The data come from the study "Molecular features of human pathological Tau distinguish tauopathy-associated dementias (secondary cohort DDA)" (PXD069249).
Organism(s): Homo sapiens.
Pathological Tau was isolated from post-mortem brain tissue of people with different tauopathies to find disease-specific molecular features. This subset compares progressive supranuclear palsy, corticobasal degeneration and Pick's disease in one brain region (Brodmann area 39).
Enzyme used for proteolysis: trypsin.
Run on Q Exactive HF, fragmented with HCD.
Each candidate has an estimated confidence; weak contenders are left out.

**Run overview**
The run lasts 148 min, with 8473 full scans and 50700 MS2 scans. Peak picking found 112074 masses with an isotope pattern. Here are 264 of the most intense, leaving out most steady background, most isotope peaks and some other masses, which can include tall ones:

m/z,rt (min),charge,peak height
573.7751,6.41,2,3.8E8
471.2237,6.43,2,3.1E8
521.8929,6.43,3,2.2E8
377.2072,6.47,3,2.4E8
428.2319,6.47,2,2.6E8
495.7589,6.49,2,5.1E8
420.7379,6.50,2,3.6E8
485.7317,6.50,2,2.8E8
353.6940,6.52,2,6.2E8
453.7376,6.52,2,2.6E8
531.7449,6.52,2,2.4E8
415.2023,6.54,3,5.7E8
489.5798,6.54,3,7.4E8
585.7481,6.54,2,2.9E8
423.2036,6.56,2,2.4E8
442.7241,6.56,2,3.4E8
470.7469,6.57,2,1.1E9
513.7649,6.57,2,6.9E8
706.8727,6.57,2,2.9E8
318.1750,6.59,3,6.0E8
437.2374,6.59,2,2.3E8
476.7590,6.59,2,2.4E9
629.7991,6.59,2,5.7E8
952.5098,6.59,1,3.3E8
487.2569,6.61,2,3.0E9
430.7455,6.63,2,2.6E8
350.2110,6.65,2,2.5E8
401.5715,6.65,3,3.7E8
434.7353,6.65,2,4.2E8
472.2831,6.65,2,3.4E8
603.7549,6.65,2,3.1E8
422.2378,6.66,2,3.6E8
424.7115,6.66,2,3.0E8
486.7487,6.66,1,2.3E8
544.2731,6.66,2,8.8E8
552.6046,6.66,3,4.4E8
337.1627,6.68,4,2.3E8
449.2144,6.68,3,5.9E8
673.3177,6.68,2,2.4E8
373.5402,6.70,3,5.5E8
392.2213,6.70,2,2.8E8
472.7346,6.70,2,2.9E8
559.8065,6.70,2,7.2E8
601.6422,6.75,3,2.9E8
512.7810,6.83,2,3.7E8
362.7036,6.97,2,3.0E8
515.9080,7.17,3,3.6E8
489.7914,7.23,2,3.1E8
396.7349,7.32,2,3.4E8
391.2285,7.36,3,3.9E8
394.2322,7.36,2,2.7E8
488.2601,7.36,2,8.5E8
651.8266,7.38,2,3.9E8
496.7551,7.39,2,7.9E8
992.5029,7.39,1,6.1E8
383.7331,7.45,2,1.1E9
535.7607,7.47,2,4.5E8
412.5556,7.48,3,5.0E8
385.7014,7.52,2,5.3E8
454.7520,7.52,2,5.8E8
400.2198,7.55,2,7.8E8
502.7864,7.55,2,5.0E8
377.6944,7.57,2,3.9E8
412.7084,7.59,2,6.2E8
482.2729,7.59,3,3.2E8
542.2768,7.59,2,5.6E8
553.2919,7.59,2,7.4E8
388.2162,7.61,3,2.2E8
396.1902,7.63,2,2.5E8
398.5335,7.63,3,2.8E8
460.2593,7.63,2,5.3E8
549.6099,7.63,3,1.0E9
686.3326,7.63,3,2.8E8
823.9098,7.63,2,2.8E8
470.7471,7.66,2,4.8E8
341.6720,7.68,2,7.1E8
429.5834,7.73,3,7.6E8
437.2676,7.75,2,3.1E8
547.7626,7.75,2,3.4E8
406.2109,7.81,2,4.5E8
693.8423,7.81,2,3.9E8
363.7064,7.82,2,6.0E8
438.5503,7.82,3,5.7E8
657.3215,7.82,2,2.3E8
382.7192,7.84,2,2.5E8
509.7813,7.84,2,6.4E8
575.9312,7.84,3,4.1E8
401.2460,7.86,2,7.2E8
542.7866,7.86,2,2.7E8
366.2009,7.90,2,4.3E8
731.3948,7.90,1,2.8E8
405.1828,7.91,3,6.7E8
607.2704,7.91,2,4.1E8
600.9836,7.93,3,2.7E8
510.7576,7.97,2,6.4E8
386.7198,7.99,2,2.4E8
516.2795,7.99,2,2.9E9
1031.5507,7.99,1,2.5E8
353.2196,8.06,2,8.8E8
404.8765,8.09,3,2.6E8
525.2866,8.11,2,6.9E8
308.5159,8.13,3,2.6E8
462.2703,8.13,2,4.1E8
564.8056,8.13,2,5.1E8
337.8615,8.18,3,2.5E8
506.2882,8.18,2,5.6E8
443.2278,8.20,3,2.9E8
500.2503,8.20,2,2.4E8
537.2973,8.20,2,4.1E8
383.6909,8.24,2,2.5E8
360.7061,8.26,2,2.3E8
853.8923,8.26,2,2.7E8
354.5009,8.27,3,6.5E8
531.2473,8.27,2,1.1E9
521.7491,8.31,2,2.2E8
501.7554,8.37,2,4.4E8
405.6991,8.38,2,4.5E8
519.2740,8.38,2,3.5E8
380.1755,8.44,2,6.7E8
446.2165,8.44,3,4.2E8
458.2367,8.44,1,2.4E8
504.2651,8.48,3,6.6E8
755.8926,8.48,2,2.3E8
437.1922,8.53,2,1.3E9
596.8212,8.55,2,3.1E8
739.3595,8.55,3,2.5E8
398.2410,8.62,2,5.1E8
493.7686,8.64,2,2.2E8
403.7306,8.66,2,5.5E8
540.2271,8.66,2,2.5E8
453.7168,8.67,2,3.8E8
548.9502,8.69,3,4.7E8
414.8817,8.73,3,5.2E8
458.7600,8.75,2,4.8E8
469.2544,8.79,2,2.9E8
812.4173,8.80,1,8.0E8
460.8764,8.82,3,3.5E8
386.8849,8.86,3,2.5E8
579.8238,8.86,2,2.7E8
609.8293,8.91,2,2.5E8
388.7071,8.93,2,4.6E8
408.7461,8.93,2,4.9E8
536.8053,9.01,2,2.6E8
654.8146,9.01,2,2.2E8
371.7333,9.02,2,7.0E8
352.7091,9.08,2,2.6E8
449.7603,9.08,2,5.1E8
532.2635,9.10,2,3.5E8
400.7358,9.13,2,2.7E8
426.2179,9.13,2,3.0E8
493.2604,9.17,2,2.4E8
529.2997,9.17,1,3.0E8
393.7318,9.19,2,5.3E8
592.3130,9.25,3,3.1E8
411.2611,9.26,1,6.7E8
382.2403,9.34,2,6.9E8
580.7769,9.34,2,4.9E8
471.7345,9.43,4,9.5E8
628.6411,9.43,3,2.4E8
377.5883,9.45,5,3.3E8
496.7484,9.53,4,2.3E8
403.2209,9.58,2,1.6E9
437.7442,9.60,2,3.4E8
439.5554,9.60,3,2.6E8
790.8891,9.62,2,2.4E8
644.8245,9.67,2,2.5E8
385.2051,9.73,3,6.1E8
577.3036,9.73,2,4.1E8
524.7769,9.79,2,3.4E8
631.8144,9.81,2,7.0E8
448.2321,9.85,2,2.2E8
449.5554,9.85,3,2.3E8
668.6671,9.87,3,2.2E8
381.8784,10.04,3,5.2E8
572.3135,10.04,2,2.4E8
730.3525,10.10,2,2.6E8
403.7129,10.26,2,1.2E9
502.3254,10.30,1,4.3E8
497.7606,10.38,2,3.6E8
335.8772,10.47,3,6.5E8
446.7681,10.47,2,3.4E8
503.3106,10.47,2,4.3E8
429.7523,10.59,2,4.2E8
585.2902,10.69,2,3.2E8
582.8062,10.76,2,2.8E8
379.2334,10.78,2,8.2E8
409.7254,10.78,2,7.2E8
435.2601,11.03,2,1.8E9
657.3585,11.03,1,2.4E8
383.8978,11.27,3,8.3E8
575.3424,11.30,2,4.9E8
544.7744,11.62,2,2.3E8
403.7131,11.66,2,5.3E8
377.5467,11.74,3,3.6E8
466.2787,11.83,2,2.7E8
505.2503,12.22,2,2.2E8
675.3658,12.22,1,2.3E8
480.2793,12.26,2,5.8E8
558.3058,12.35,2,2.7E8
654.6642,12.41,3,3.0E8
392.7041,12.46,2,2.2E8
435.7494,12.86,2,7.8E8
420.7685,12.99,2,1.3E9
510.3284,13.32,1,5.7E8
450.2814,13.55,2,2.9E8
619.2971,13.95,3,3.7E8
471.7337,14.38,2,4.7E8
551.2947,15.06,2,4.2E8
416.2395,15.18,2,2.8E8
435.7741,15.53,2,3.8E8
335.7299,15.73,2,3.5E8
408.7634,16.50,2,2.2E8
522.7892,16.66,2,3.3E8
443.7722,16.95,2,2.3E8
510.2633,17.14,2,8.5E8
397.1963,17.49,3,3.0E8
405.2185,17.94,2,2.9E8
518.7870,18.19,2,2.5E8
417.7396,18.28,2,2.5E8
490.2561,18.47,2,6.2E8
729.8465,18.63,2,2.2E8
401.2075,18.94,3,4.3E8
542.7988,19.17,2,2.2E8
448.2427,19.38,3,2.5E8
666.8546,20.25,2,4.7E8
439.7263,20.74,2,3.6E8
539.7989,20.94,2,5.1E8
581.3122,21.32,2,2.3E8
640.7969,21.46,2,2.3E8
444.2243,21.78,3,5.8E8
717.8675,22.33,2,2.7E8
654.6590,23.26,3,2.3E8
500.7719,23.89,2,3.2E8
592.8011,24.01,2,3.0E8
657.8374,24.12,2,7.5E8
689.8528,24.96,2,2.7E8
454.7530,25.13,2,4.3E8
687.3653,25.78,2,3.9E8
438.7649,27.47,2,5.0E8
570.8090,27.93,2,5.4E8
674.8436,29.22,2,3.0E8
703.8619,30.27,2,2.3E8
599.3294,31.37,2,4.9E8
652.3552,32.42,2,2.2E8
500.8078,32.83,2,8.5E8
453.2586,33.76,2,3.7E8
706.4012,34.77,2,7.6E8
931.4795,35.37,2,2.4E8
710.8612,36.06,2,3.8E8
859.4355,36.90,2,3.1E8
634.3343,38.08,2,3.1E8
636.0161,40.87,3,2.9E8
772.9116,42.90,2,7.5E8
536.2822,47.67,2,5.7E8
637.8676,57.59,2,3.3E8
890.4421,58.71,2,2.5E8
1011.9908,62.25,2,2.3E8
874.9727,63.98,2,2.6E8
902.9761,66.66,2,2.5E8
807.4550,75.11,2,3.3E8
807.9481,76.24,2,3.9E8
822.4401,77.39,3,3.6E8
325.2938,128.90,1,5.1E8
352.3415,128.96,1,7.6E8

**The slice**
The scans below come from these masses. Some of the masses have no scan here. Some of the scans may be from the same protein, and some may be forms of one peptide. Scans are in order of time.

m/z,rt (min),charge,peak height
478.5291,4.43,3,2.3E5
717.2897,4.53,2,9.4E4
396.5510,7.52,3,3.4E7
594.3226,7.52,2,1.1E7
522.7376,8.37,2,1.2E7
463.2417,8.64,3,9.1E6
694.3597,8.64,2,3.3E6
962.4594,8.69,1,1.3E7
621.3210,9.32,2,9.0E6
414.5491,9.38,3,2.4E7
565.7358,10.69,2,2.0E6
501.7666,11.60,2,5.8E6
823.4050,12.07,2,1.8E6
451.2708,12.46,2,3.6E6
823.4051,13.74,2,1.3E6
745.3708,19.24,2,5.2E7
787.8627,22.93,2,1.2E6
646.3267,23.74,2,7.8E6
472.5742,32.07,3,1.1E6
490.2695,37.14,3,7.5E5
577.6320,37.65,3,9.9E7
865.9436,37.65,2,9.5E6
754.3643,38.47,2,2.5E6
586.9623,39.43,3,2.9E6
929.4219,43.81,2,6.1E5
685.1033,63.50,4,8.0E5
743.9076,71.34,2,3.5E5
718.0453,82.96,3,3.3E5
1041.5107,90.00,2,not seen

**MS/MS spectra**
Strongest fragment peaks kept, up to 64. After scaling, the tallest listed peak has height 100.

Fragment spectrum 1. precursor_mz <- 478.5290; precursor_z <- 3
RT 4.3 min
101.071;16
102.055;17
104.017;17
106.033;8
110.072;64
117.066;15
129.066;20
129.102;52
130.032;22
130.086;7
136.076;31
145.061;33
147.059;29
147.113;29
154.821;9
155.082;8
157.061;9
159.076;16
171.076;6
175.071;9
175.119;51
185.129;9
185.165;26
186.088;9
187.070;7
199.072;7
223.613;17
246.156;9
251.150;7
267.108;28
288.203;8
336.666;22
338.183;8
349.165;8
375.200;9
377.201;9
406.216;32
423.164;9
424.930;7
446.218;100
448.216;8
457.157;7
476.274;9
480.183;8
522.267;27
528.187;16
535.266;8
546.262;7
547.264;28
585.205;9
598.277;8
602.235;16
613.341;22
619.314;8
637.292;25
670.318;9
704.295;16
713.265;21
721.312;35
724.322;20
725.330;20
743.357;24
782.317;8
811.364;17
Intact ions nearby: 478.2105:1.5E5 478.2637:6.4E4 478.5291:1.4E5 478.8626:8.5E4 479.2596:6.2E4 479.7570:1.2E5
Identified fragments:
mz,ion
101.071,immonium Q
102.055,immonium E
110.072,immonium H
175.119,y1
223.613,y3^2
267.108,b2
349.165,y2
446.218,y3
528.187,b4
547.264,y4
585.205,b5
713.265,b6
721.312,y5
Peptide candidates:
1. HESC[Propionamide]GQC[Propionamide]TPC[Propionamide]R (0.99)
Protein: NADH dehydrogenase [ubiquinone] flavoprotein 1, mitochondrial (NDUFV1, P49821)

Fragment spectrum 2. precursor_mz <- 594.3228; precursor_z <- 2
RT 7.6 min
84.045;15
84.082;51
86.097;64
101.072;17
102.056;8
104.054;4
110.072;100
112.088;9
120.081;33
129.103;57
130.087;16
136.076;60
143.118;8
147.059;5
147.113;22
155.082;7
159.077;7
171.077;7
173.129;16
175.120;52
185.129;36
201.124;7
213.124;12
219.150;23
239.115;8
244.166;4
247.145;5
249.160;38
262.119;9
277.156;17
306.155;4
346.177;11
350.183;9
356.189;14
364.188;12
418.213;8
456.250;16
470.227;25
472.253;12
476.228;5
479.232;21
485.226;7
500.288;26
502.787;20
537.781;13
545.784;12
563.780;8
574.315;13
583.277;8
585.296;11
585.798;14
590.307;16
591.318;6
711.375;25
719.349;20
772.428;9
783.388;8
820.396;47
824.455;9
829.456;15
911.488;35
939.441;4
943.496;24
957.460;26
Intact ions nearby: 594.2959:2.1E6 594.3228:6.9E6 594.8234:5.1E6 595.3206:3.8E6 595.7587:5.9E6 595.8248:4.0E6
Identified fragments:
mz,ion
84.082,immonium K-NH3
86.097,immonium L/I
110.072,immonium H
112.088,immonium R-NH3
129.103,y1-H2O
130.087,y1-NH3
136.076,immonium Y
147.113,y1
249.160,a2
277.156,b2
346.177,b3-H2O
356.189,y5^2
364.188,b3
418.213,y3
456.250,y7^2
537.781,y8^2
574.315,y4
711.375,y5
824.455,y6
911.488,y7
Peptide candidates:
1. LYSIHRPC[Propionamide]K (0.99)
Protein: Microfibrillar-associated protein 2 (MFAP2, P55001)

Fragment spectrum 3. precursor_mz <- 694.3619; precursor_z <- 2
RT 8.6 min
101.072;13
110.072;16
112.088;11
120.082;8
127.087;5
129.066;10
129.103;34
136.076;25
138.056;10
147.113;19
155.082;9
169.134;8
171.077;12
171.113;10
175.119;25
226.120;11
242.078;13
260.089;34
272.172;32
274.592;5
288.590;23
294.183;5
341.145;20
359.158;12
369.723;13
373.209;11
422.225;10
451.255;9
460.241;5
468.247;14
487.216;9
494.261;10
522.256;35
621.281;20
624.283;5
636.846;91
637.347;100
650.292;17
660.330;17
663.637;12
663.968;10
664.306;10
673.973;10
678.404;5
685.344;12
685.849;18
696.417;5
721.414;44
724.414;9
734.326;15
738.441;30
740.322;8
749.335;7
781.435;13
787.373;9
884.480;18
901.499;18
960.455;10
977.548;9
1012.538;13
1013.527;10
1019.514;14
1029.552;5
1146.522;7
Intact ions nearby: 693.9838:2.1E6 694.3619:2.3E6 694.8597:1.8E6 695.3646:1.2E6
Identified fragments:
mz,ion
101.072,immonium Q
112.088,immonium R-NH3
136.076,immonium Y
175.119,y1
242.078,b3-H2O
260.089,b3
272.172,y2
341.145,b4-H2O
359.158,b4
369.723,y6^2
451.255,y7^2
487.216,b5
636.846,y11^2
637.347,y11^2 13C
685.849,prec-NH3^2
721.414,y6-NH3
738.441,y6
884.480,y7-NH3
901.499,y7
1012.538,y8-NH3
Peptide candidates:
1. DGSVQYPVNRPR (0.90)
Protein: Hyaluronan and proteoglycan link protein 4 (HAPLN4, Q86UW8)

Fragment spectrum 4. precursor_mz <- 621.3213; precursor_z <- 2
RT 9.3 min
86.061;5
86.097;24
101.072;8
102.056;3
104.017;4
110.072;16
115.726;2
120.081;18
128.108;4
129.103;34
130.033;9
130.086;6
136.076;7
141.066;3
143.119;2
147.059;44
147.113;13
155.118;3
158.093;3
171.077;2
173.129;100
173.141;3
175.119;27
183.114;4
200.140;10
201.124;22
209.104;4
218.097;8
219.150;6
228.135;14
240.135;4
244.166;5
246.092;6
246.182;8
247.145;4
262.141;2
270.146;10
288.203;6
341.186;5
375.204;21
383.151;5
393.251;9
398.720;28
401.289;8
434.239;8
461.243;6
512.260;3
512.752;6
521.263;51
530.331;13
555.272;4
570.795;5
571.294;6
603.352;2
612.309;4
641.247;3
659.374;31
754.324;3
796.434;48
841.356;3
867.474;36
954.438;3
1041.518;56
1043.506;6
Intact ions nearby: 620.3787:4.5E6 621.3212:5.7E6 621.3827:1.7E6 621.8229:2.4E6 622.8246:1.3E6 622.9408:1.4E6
Identified fragments:
mz,ion
86.097,immonium L/I
102.056,immonium E
110.072,immonium H
158.093,y1-NH3
173.129,a2
175.119,y1
183.114,b2-H2O
201.124,b2
209.104,internal AH
218.097,internal C[Propionamide]A-CO
246.092,internal C[Propionamide]A
288.203,y2
383.151,internal C[Propionamide]AH
398.720,y6^2
401.289,y3
434.239,y7^2
512.260,y8-H2O^2
512.752,y8-NH3^2
521.263,y8^2
530.331,y4
570.795,y9^2
571.294,y9^2 13C
659.374,y5
796.434,y6
841.356,b7
867.474,y7
954.438,b8
1041.518,y8
Peptide candidates:
1. TVC[Propionamide]AHEELLR (0.99)
Protein: Microfibrillar-associated protein 2 (MFAP2, P55001)

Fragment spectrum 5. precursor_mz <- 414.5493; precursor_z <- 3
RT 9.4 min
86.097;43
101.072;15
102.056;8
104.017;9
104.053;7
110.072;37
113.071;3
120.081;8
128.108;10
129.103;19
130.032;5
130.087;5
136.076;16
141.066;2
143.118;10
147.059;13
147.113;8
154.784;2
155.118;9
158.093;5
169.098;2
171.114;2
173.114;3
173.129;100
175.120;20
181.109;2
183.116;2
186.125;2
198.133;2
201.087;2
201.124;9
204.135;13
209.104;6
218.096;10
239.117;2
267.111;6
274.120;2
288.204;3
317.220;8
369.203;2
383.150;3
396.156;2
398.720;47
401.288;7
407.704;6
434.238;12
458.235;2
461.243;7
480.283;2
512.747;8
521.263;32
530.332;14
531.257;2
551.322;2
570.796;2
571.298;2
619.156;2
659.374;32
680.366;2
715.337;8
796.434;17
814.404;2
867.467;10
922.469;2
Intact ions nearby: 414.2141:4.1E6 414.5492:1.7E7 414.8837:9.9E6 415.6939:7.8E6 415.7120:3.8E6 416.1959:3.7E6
The same neutral mass as scan 4, at another charge and at about the same time. Shared peaks include scan 4's y4, y5, y6, y6^2, y7, y7^2, y8^2 and y9^2.
Identified fragments:
mz,ion
86.097,immonium L/I
102.056,immonium E
110.072,immonium H
158.093,y1-NH3
173.129,a2
175.120,y1
181.109,internal AH-CO
183.116,b2-H2O
201.124,b2
209.104,internal AH
267.111,internal HE
274.120,internal VC[Propionamide]
288.204,y2
383.150,internal C[Propionamide]AH
398.720,y6^2
401.288,y3
434.238,y7^2
512.747,y8-NH3^2
521.263,y8^2
530.332,y4
570.796,y9^2
571.298,y9^2 13C
659.374,y5
796.434,y6
867.467,y7
Peptide candidates:
1. TVC[Propionamide]AHEELLR (0.99)
Protein: Microfibrillar-associated protein 2 (MFAP2, P55001)

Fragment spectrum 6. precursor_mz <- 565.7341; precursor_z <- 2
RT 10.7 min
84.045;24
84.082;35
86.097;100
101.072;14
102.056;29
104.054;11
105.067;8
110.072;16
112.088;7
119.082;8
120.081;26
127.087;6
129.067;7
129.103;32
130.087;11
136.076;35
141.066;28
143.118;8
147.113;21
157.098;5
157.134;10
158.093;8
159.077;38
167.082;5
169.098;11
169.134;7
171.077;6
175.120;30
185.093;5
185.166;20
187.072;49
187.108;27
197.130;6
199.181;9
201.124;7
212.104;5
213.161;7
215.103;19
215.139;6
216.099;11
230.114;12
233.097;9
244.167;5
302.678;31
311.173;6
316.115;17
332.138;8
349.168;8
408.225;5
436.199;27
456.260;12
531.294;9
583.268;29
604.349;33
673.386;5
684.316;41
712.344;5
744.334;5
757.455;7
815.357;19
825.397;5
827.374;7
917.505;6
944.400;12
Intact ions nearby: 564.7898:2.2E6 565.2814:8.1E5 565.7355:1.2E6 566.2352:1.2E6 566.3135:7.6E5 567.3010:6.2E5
Identified fragments:
mz,ion
84.045,immonium E-H2O
102.056,immonium E
104.054,immonium M
112.088,immonium R-NH3
120.081,immonium F
158.093,y1-NH3
159.077,a2
175.120,y1
187.072,b2
316.115,b3
332.138,y2-NH3
349.168,y2
436.199,y3
583.268,y4
684.316,y5
815.357,y6
944.400,y7
Peptide candidates:
1. GEEMTFSC[Propionamide]R (0.99)
Protein: Neural cell adhesion molecule 2 (NCAM2, O15394)

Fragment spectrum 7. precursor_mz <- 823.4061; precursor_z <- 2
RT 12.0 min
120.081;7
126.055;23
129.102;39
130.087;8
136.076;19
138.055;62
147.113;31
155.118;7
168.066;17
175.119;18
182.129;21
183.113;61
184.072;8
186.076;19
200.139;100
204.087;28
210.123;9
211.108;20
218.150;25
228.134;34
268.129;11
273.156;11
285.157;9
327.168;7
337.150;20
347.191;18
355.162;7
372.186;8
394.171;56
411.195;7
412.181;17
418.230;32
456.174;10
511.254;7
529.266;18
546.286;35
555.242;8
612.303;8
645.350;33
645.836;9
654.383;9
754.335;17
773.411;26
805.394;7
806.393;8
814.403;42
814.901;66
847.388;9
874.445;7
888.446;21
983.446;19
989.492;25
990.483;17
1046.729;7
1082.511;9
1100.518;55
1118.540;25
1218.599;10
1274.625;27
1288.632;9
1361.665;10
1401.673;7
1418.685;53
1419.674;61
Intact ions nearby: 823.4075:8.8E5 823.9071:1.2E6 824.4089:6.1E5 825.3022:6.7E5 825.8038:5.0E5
Identified fragments:
mz,ion
129.102,y1-H2O
130.087,y1-NH3
147.113,y1
200.139,a2
210.123,b2-H2O
211.108,b2-NH3
218.150,y2
228.134,b2
268.129,b3-NH3
285.157,b3
347.191,y3
355.162,b4-NH3
372.186,b4
411.195,b5-H2O
412.181,b5-NH3
418.230,y4
511.254,b6-NH3
529.266,y5-NH3
546.286,y5
645.350,y6
773.411,y7
814.403,prec-H2O^2
814.901,prec-NH3^2
888.446,y8
983.446,b10-H2O
989.492,y9
1082.511,b11-H2O
1100.518,b11
1118.540,y10
1274.625,y12
1361.665,y13
1401.673,y14-NH3
1418.685,y14
Peptide candidates:
1. QVGSGVT[Formyl]TDQVQAEAK (0.85)
2. QVGSGVTT[Formyl]DQVQAEAK (0.05)
The site of the modification is ambiguous.
Protein: Immunoglobulin heavy constant mu (IGHM, P01871) (or a close relative)

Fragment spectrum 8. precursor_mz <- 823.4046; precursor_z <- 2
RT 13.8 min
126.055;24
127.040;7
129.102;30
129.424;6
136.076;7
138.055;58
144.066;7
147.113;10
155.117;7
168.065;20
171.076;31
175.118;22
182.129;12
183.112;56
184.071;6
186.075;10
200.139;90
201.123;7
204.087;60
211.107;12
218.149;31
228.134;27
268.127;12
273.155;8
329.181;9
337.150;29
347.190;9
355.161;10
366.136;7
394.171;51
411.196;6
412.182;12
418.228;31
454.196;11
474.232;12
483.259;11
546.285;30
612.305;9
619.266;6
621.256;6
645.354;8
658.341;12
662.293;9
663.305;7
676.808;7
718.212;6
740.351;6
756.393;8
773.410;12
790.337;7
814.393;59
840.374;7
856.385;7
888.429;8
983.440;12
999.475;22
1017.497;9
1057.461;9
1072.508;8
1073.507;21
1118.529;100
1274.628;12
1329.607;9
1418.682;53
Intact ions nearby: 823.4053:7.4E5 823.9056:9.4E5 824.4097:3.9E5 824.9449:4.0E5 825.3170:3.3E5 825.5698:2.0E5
Same precursor as scan 7, but 2 min later. A modification may sit on another residue here, which would move the fragments between the two sites. Shared peaks include that scan's y4, y5, y6, y7, y8, y10, y12 and y14.
Identified fragments:
mz,ion
129.102,y1-H2O
147.113,y1
200.139,a2
201.123,y2-NH3
211.107,b2-NH3
218.149,y2
228.134,b2
268.127,b3-NH3
329.181,y3-H2O
347.190,y3
355.161,b4-NH3
411.196,b5-H2O
412.182,b5-NH3
418.228,y4
546.285,y5
612.305,b7-NH3
645.354,y6
740.351,b8-H2O
756.393,y7-NH3
773.410,y7
814.393,prec-H2O^2
888.429,y8
983.440,b10-H2O
999.475,y9-H2O
1118.529,y10
1274.628,y12
1418.682,y14
Peptide candidates:
1. QVGSGVTT[Formyl]DQVQAEAK (0.85)
2. something unlisted (0.15)
Protein: Immunoglobulin heavy constant mu (IGHM, P01871) (or a close relative)

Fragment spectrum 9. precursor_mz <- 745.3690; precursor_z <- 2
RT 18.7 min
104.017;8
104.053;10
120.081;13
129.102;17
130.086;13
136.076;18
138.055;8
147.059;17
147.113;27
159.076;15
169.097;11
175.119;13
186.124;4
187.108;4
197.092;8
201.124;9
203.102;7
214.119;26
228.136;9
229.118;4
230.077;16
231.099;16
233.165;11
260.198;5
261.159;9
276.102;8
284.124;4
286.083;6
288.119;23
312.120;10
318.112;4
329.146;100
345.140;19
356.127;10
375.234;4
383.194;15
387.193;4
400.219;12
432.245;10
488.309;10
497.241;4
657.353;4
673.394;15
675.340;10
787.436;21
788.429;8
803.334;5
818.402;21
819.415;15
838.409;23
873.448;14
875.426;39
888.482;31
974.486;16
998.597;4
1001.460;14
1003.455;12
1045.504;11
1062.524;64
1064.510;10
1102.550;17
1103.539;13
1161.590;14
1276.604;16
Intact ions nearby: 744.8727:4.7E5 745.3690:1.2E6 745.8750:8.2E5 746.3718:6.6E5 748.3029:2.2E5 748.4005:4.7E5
Identified fragments:
mz,ion
129.102,y1-H2O
130.086,y1-NH3
147.113,y1
186.124,a2
197.092,b2-NH3
214.119,b2
260.198,y2
312.120,b3-NH3
329.146,b3
488.309,y4
673.394,y6
787.436,y7
888.482,y8
1045.504,y9-NH3
1062.524,y9
1161.590,y10
1276.604,y11
Peptide candidates:
1. VNDVC[Propionamide]TNGQDLIK (0.99)
Protein: Spectrin alpha chain, non-erythrocytic 1 (SPTAN1, Q13813)

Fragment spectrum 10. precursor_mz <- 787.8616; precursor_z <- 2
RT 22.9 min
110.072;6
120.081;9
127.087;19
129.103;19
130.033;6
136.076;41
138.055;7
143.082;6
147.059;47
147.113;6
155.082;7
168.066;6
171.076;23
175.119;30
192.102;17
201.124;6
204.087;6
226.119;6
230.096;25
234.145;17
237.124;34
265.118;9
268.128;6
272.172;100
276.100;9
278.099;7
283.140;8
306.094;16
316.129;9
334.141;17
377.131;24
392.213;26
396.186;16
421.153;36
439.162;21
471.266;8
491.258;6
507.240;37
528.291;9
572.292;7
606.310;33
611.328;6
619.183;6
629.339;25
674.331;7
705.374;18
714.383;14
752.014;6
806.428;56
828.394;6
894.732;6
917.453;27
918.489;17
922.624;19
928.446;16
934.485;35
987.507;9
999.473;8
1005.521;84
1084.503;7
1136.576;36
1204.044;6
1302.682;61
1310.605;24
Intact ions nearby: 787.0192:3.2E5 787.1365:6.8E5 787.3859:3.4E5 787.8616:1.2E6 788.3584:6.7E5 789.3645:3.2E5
Identified fragments:
mz,ion
129.103,y1-H2O
136.076,immonium Y
147.113,y1
201.124,internal TV
234.145,y2
237.124,a2
265.118,b2
276.100,internal TC[Propionamide]
278.099,internal C[Propionamide]M-CO
306.094,internal C[Propionamide]M
377.131,internal C[Propionamide]MA
392.213,y4
421.153,b3-H2O
439.162,b3
507.240,y5
606.310,y6
705.374,y7
806.428,y8
917.453,y9-NH3
934.485,y9
987.507,y10-H2O
1005.521,y10
1310.605,y12
Peptide candidates:
1. YTC[Propionamide]MAQTVVDSASK (0.99)
Protein: Contactin-2 (CNTN2, Q02246)

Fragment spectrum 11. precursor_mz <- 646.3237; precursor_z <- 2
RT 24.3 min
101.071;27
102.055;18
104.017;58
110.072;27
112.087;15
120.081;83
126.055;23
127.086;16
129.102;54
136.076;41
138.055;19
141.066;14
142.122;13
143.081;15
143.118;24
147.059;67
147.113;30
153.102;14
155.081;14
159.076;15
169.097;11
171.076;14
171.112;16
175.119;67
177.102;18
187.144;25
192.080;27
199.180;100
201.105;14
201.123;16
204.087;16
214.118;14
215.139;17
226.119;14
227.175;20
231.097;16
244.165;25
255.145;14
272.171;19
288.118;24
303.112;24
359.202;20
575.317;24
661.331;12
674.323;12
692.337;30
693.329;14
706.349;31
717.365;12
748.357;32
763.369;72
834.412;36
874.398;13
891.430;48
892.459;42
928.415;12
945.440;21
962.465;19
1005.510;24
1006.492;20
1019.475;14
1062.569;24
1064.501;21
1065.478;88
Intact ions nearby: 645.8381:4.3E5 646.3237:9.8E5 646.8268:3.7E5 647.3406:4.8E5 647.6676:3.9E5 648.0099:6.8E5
Identified fragments:
mz,ion
101.071,immonium Q
112.087,immonium R-NH3
120.081,immonium F
175.119,y1
199.180,a2
227.175,b2
255.145,y2-NH3
272.171,y2
359.202,y3
674.323,y6-H2O
692.337,y6
763.369,y7
874.398,y8-NH3
891.430,y8
1065.478,y9
Peptide candidates:
1. LIC[Propionamide]QAT[Formyl]GFSPR (0.75)
2. LIC[Propionamide]QATGFS[Formyl]PR (0.10)
3. something unlisted (0.15)
The site of the modification is ambiguous.
Protein: Immunoglobulin heavy constant mu (IGHM, P01871) (or a close relative)

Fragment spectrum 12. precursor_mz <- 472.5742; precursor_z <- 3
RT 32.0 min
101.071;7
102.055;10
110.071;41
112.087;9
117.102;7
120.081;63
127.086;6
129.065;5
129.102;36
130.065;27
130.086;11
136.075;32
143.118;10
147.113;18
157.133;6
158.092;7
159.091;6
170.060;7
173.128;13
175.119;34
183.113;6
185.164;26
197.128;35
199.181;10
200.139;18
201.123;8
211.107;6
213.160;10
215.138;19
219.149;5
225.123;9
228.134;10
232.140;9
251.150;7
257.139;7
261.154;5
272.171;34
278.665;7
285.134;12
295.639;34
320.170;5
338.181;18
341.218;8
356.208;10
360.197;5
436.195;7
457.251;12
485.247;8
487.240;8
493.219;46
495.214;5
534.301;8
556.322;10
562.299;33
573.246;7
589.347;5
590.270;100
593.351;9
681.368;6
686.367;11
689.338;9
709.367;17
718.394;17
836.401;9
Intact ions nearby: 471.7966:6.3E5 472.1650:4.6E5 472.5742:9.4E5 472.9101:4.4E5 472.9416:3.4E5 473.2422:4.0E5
Identified fragments:
mz,ion
102.055,a1
110.071,immonium H
112.087,immonium R-NH3
120.081,immonium F
158.092,y1-NH3
173.128,internal LS-CO
175.119,y1
183.113,internal LS-H2O
197.128,internal VP
201.123,internal LS
215.138,a2
225.123,b2-H2O
251.150,internal IH
257.139,internal HF-CO
285.134,internal HF
295.639,y5^2
320.170,internal SIH-H2O
338.181,internal SIH
436.195,y3
485.247,internal SIHF
487.240,y8^2
493.219,y4
562.299,b5-H2O
573.246,y5-NH3
590.270,y5
689.338,y6
709.367,b6-H2O
836.401,y7
Peptide candidates:
1. ELSIHFVPGSC[Propionamide]R (0.99)
Protein: Methionine adenosyltransferase 2 subunit beta (MAT2B, Q9NZL9)

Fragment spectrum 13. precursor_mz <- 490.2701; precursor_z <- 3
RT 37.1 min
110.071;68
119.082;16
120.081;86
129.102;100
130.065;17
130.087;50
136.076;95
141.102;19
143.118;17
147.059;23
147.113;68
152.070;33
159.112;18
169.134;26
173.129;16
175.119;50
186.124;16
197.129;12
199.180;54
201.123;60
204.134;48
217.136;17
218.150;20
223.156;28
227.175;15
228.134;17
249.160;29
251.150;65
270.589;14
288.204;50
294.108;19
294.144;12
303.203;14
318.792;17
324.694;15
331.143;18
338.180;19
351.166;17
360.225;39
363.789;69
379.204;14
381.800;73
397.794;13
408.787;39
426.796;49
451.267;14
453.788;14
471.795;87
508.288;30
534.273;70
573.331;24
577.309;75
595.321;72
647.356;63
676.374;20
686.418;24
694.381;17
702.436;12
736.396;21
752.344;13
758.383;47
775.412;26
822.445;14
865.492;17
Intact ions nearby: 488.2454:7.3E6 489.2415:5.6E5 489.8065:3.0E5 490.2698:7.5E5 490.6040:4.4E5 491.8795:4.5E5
Identified fragments:
mz,ion
110.071,immonium H
129.102,y1-H2O
130.087,y1-NH3
147.113,y1
186.124,y2-H2O
204.134,y2
223.156,a2
251.150,b2
303.203,y3
331.143,internal C[Propionamide]GV
338.180,b3
360.225,y4
451.267,b4
508.288,b5
534.273,y5
577.309,b6-H2O
595.321,b6
647.356,y6
676.374,b7-H2O
758.383,y7-NH3
775.412,y7
822.445,b8
Peptide candidates:
1. HLSLGSVQLC[Propionamide]GVGK (0.99)
Protein: Glycogen debranching enzyme (AGL, P35573)

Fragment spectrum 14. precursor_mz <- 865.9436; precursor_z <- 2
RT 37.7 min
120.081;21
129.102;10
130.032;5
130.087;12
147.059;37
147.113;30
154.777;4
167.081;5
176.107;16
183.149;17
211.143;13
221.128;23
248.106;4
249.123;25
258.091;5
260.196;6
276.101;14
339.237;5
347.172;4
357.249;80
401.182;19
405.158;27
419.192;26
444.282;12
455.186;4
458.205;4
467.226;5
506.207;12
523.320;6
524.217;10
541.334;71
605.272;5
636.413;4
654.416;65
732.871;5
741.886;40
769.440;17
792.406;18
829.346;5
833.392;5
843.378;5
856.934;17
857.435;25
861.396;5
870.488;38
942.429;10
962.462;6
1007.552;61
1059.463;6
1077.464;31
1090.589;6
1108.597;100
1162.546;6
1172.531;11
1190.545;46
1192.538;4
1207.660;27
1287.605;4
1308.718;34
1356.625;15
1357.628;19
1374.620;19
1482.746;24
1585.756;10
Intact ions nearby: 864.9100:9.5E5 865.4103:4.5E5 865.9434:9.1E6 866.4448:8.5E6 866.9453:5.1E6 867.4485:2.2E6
Identified fragments:
mz,ion
120.081,immonium F
129.102,y1-H2O
130.087,y1-NH3
147.113,y1
183.149,internal LP-CO
211.143,internal LP
221.128,a2
248.106,internal TC[Propionamide]-CO
249.123,b2
258.091,internal TC[Propionamide]-H2O
260.196,y2
276.101,internal TC[Propionamide]
339.237,y3-H2O
357.249,y3
405.158,b3-H2O
444.282,y4
455.186,internal THTD
467.226,internal HTDL
506.207,b4-H2O
523.320,y5-H2O
524.217,b4
541.334,y5
605.272,b5-H2O
636.413,y6-H2O
654.416,y6
732.871,y13-H2O^2
741.886,y13^2
769.440,y7
792.406,y14^2
833.392,a7
843.378,b7-H2O
856.934,prec-H2O^2
857.435,prec-NH3^2
861.396,b7
870.488,y8
1007.552,y9
1059.463,b9-H2O
1077.464,b9
1090.589,y10-H2O
1108.597,y10
1162.546,a10
1172.531,b10-H2O
1190.545,b10
1207.660,y11
1287.605,b11
1308.718,y12
1356.625,b12-H2O
1357.628,b12-H2O 13C
1374.620,b12
1482.746,y13
Peptide candidates:
1. FTC[Propionamide]TVTHTDLPSPLK (0.99)
Protein: Immunoglobulin heavy constant mu (IGHM, P01871) (or a close relative)

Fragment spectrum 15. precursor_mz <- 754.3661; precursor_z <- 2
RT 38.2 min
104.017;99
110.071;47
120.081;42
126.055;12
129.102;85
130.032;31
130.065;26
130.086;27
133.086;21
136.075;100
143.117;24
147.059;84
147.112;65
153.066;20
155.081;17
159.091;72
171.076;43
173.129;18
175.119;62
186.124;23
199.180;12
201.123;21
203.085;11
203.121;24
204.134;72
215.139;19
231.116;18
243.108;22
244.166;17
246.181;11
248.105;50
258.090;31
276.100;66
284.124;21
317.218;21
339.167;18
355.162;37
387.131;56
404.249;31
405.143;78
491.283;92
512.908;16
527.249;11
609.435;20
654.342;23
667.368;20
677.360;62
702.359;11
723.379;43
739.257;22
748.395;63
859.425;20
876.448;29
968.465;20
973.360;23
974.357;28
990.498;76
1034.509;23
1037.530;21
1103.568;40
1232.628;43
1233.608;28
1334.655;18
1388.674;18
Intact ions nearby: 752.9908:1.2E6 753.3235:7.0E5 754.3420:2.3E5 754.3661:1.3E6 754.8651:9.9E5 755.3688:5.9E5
Identified fragments:
mz,ion
129.102,y1-H2O
130.086,y1-NH3
147.059,a1
147.112,y1
159.091,immonium W
173.129,internal SL-CO
186.124,y2-H2O
201.123,internal SL
204.134,y2
243.108,internal NQ
248.105,a2
258.090,b2-H2O
276.100,b2
317.218,y3
387.131,b3-H2O
404.249,y4
405.143,b3
491.283,y5
677.360,y6
748.395,y7
859.425,y8-NH3
876.448,y8
990.498,y9
1103.568,y10
1232.628,y11
Peptide candidates:
1. C[Propionamide]TELNQAWSSLGK (0.99)
Protein: Spectrin alpha chain, non-erythrocytic 1 (SPTAN1, Q13813)

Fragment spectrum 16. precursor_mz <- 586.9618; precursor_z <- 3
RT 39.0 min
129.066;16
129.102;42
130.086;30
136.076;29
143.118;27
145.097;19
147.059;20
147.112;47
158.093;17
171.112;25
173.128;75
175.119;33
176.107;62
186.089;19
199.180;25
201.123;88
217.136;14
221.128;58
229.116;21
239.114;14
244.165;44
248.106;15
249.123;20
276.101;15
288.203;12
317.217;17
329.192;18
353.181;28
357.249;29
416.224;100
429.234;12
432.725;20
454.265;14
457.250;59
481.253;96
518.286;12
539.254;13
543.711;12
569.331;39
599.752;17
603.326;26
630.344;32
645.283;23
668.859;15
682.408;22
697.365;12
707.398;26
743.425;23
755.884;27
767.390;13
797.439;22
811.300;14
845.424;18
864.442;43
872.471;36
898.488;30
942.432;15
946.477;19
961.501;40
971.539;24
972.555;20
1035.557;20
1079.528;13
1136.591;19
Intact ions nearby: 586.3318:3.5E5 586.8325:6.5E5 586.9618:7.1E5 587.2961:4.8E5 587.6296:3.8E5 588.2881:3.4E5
Compared with scan 14, this peptide measures about 27.99 Da heavier. Shared peaks include that scan's b2, y1 and y3. Moved by the same mass: scan 14's y5 to 569.331, y6 to 682.408, y7 to 797.439, y8 to 898.488, y9 to 1035.557.
Identified fragments:
mz,ion
129.102,y1-H2O
130.086,y1-NH3
147.112,y1
221.128,a2
249.123,b2
357.249,y3
454.265,y4-H2O
518.286,y9^2
569.331,y5
668.859,y12^2
682.408,y6
755.884,y13^2
797.439,y7
898.488,y8
1035.557,y9
1136.591,y10
Peptide candidates:
1. FTC[Propionamide]TVTHTDLPS[Formyl]PLK (0.90)
Protein: Immunoglobulin heavy constant mu (IGHM, P01871) (or a close relative)

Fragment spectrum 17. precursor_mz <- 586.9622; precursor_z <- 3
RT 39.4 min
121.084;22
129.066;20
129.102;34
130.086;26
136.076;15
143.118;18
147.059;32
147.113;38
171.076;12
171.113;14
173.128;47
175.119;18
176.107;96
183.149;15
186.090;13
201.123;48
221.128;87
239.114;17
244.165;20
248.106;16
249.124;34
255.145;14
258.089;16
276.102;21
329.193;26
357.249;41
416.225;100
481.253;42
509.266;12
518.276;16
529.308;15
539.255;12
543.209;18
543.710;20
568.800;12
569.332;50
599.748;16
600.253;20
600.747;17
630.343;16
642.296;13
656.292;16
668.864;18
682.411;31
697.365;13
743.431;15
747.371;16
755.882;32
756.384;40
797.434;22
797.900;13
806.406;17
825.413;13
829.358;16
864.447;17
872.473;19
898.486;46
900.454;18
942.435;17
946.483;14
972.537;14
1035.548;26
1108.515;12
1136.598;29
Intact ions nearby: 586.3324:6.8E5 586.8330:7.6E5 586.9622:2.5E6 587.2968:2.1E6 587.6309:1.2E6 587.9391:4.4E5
Same precursor as scan 16 and at about the same time. Shared peaks include that scan's y6, y7, y8, y9, y9^2, y10, y12^2 and y13^2.
Identified fragments:
mz,ion
129.102,y1-H2O
130.086,y1-NH3
147.113,y1
221.128,a2
249.124,b2
357.249,y3
509.266,y9-H2O^2
518.276,y9^2
568.800,y10^2
569.332,y5
668.864,y12^2
682.411,y6
747.371,y13-NH3^2
755.882,y13^2
756.384,y13^2 13C
797.434,y7
806.406,y14^2
898.486,y8
1035.548,y9
1136.598,y10
Peptide candidates:
1. FTC[Propionamide]TVTHTDLPS[Formyl]PLK (0.90)
Protein: Immunoglobulin heavy constant mu (IGHM, P01871) (or a close relative)

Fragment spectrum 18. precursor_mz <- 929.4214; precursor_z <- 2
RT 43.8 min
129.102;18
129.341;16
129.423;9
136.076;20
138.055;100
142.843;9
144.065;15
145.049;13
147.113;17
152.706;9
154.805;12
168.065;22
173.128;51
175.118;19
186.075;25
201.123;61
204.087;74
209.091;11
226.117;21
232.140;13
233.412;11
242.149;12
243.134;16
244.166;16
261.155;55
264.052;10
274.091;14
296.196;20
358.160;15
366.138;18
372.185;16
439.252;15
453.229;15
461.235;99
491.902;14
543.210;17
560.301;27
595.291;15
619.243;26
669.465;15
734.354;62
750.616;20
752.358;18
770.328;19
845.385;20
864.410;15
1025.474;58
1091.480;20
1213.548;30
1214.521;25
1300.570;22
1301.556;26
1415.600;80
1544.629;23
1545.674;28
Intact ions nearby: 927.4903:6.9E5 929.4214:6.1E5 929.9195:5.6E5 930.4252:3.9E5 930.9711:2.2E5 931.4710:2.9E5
Identified fragments:
mz,ion
129.102,y1-H2O
136.076,immonium Y
147.113,y1
173.128,a2
201.123,b2
243.134,internal LE
261.155,y2
296.196,b3-H2O
358.160,internal LED
372.185,y3-H2O
461.235,y4
560.301,y5
734.354,y6
845.385,y7-NH3
1025.474,y8
1213.548,y10
1300.570,y11
1415.600,y12
1544.629,y13
Peptide candidates:
1. LSLEDSGMYQC[Propionamide]VAENK (0.99)
Protein: Contactin-2 (CNTN2, Q02246)

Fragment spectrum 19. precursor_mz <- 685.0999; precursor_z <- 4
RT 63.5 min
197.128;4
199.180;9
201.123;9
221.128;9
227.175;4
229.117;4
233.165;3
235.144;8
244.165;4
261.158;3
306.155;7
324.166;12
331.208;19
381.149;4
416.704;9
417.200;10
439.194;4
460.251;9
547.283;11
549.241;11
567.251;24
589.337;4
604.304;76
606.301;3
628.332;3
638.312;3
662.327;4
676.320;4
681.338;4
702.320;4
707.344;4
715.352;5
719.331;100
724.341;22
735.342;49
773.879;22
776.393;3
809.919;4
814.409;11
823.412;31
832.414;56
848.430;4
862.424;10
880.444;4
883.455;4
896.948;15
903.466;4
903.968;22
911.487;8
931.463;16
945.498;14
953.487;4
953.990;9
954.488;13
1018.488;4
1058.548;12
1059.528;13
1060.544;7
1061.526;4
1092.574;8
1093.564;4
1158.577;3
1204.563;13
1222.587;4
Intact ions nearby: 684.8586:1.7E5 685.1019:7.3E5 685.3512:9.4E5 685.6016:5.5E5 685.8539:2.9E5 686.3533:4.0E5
Identified fragments: nothing assigned
Peptide candidates: unassigned

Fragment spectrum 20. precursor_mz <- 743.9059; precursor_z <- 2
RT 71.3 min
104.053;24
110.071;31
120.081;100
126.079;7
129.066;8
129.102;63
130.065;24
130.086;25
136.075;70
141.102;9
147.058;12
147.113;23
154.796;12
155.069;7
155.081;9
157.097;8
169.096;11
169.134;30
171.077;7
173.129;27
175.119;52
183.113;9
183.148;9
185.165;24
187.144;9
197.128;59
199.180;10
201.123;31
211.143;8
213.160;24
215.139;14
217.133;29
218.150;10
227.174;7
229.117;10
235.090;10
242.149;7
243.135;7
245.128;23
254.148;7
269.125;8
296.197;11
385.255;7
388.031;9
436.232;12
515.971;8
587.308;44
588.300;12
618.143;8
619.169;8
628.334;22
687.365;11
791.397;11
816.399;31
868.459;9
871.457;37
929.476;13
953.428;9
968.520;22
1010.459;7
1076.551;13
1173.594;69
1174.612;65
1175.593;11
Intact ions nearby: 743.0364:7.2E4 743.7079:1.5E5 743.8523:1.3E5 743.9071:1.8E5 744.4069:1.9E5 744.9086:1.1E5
Identified fragments:
mz,ion
120.081,immonium F
175.119,y1
187.144,a2
197.128,b2-H2O
215.139,b2
296.197,b3-H2O
385.255,y3
587.308,y9^2
628.334,y10-NH3^2
687.365,y5
816.399,y6
929.476,y7
1076.551,y8
1173.594,y9
Peptide candidates:
1. ITVPFLEQC[Propionamide]PIR (0.99)
Protein: Prolyl endopeptidase (PREP, P48147)

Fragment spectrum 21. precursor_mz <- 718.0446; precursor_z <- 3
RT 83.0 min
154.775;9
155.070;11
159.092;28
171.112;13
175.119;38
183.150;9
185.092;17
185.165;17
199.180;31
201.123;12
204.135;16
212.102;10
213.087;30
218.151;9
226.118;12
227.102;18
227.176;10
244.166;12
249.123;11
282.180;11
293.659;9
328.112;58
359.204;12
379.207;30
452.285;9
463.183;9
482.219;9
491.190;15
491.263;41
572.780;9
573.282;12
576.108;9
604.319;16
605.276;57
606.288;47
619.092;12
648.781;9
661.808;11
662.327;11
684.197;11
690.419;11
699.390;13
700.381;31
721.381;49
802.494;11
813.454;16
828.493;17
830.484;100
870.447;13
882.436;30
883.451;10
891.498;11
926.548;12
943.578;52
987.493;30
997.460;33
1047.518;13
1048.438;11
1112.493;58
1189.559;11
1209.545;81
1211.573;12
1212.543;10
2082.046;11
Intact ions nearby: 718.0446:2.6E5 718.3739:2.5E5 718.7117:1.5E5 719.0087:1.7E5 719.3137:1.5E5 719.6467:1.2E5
Identified fragments:
mz,ion
171.112,internal LG
185.092,internal PD-CO
199.180,internal LL-CO
204.135,y2
213.087,internal PD
226.118,internal PQ
227.176,internal LL
293.659,b5-H2O^2
328.112,internal PDD
359.204,b6^2
379.207,b3
452.285,internal PQLL
491.263,y4
604.319,b5
605.276,y10^2
606.288,y5
661.808,y11^2
699.390,b6-H2O
700.381,b6-NH3
802.494,a7
813.454,b7-NH3
830.484,b7
882.436,y7
926.548,b8-NH3
943.578,b8
997.460,y8
1112.493,y9
1209.545,y10
Peptide candidates:
1. QLHPQLLLPDDYLDC[Propionamide]LGK (0.99)
Protein: Glypican-1 (GPC1, P35052)

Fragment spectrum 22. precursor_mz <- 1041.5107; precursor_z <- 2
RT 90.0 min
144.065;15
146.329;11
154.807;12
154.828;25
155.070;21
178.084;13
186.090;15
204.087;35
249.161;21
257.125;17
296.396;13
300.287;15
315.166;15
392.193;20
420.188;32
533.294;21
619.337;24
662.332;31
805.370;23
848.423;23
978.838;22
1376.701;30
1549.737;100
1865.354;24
Identified fragments:
mz,ion
186.090,b3
257.125,b4
315.166,y3-H2O
392.193,a5
420.188,b5
533.294,y5
662.332,y6
1549.737,b15
Peptide candidates:
1. GAGAYIC[Propionamide]GEETALIESIEGK (0.90)
Protein: NADH dehydrogenase [ubiquinone] flavoprotein 1, mitochondrial (NDUFV1, P49821)

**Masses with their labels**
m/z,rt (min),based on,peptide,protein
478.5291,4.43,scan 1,HESC[Propionamide]GQC[Propionamide]TPC[Propionamide]R,NDUFV1
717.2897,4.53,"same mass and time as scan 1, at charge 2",HESC[Propionamide]GQC[Propionamide]TPC[Propionamide]R,NDUFV1
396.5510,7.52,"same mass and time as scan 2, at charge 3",LYSIHRPC[Propionamide]K,MFAP2
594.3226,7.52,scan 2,LYSIHRPC[Propionamide]K,MFAP2
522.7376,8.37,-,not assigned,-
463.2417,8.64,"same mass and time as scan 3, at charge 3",DGSVQYPVNRPR,HAPLN4
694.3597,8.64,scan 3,DGSVQYPVNRPR,HAPLN4
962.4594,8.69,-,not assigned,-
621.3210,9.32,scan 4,TVC[Propionamide]AHEELLR,MFAP2
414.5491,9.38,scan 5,TVC[Propionamide]AHEELLR,MFAP2
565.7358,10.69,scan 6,GEEMTFSC[Propionamide]R,NCAM2
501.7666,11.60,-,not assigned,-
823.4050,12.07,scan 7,QVGSGVT[Formyl]TDQVQAEAK (site uncertain),IGHM (or a close relative)
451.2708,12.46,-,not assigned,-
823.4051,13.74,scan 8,QVGSGVTT[Formyl]DQVQAEAK,IGHM (or a close relative)
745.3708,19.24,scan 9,VNDVC[Propionamide]TNGQDLIK,SPTAN1
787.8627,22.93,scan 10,YTC[Propionamide]MAQTVVDSASK,CNTN2
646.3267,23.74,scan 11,LIC[Propionamide]QAT[Formyl]GFSPR (site uncertain),IGHM (or a close relative)
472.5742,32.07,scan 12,ELSIHFVPGSC[Propionamide]R,MAT2B
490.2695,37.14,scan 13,HLSLGSVQLC[Propionamide]GVGK,AGL
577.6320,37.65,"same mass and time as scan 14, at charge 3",FTC[Propionamide]TVTHTDLPSPLK,IGHM (or a close relative)
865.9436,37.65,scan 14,FTC[Propionamide]TVTHTDLPSPLK,IGHM (or a close relative)
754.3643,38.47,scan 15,C[Propionamide]TELNQAWSSLGK,SPTAN1
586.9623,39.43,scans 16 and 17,FTC[Propionamide]TVTHTDLPS[Formyl]PLK,IGHM (or a close relative)
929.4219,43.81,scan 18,LSLEDSGMYQC[Propionamide]VAENK,CNTN2
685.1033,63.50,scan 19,not assigned,-
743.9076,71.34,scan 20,ITVPFLEQC[Propionamide]PIR,PREP
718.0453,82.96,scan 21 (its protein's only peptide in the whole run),QLHPQLLLPDDYLDC[Propionamide]LGK,GPC1 (rests on one peptide)
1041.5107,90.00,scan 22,GAGAYIC[Propionamide]GEETALIESIEGK,NDUFV1

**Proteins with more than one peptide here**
- Scans 1 and 22: 2 peptides of NADH dehydrogenase [ubiquinone] flavoprotein 1, mitochondrial (NDUFV1, P49821). These scans cover residues 200-219 and 376-386 of its 464 residues.
- Scans 2, 4 and 5: 2 peptides of Microfibrillar-associated protein 2 (MFAP2, P55001). These scans cover residues 107-115 and 140-149 of its 183 residues.
- Scans 7, 8, 11, 14, 16 and 17: 3 peptides of Immunoglobulin heavy constant mu (IGHM, P01871). These scans cover residues 132-142, 154-169 and 301-315 of its 474 residues. Each could also come from a close relative.
- Scans 9 and 15: 2 peptides of Spectrin alpha chain, non-erythrocytic 1 (SPTAN1, Q13813). These scans cover residues 1314-1326 and 1926-1938 of its 2472 residues.
- Scans 10 and 18: 2 peptides of Contactin-2 (CNTN2, Q02246). These scans cover residues 385-400 and 585-598 of its 1040 residues.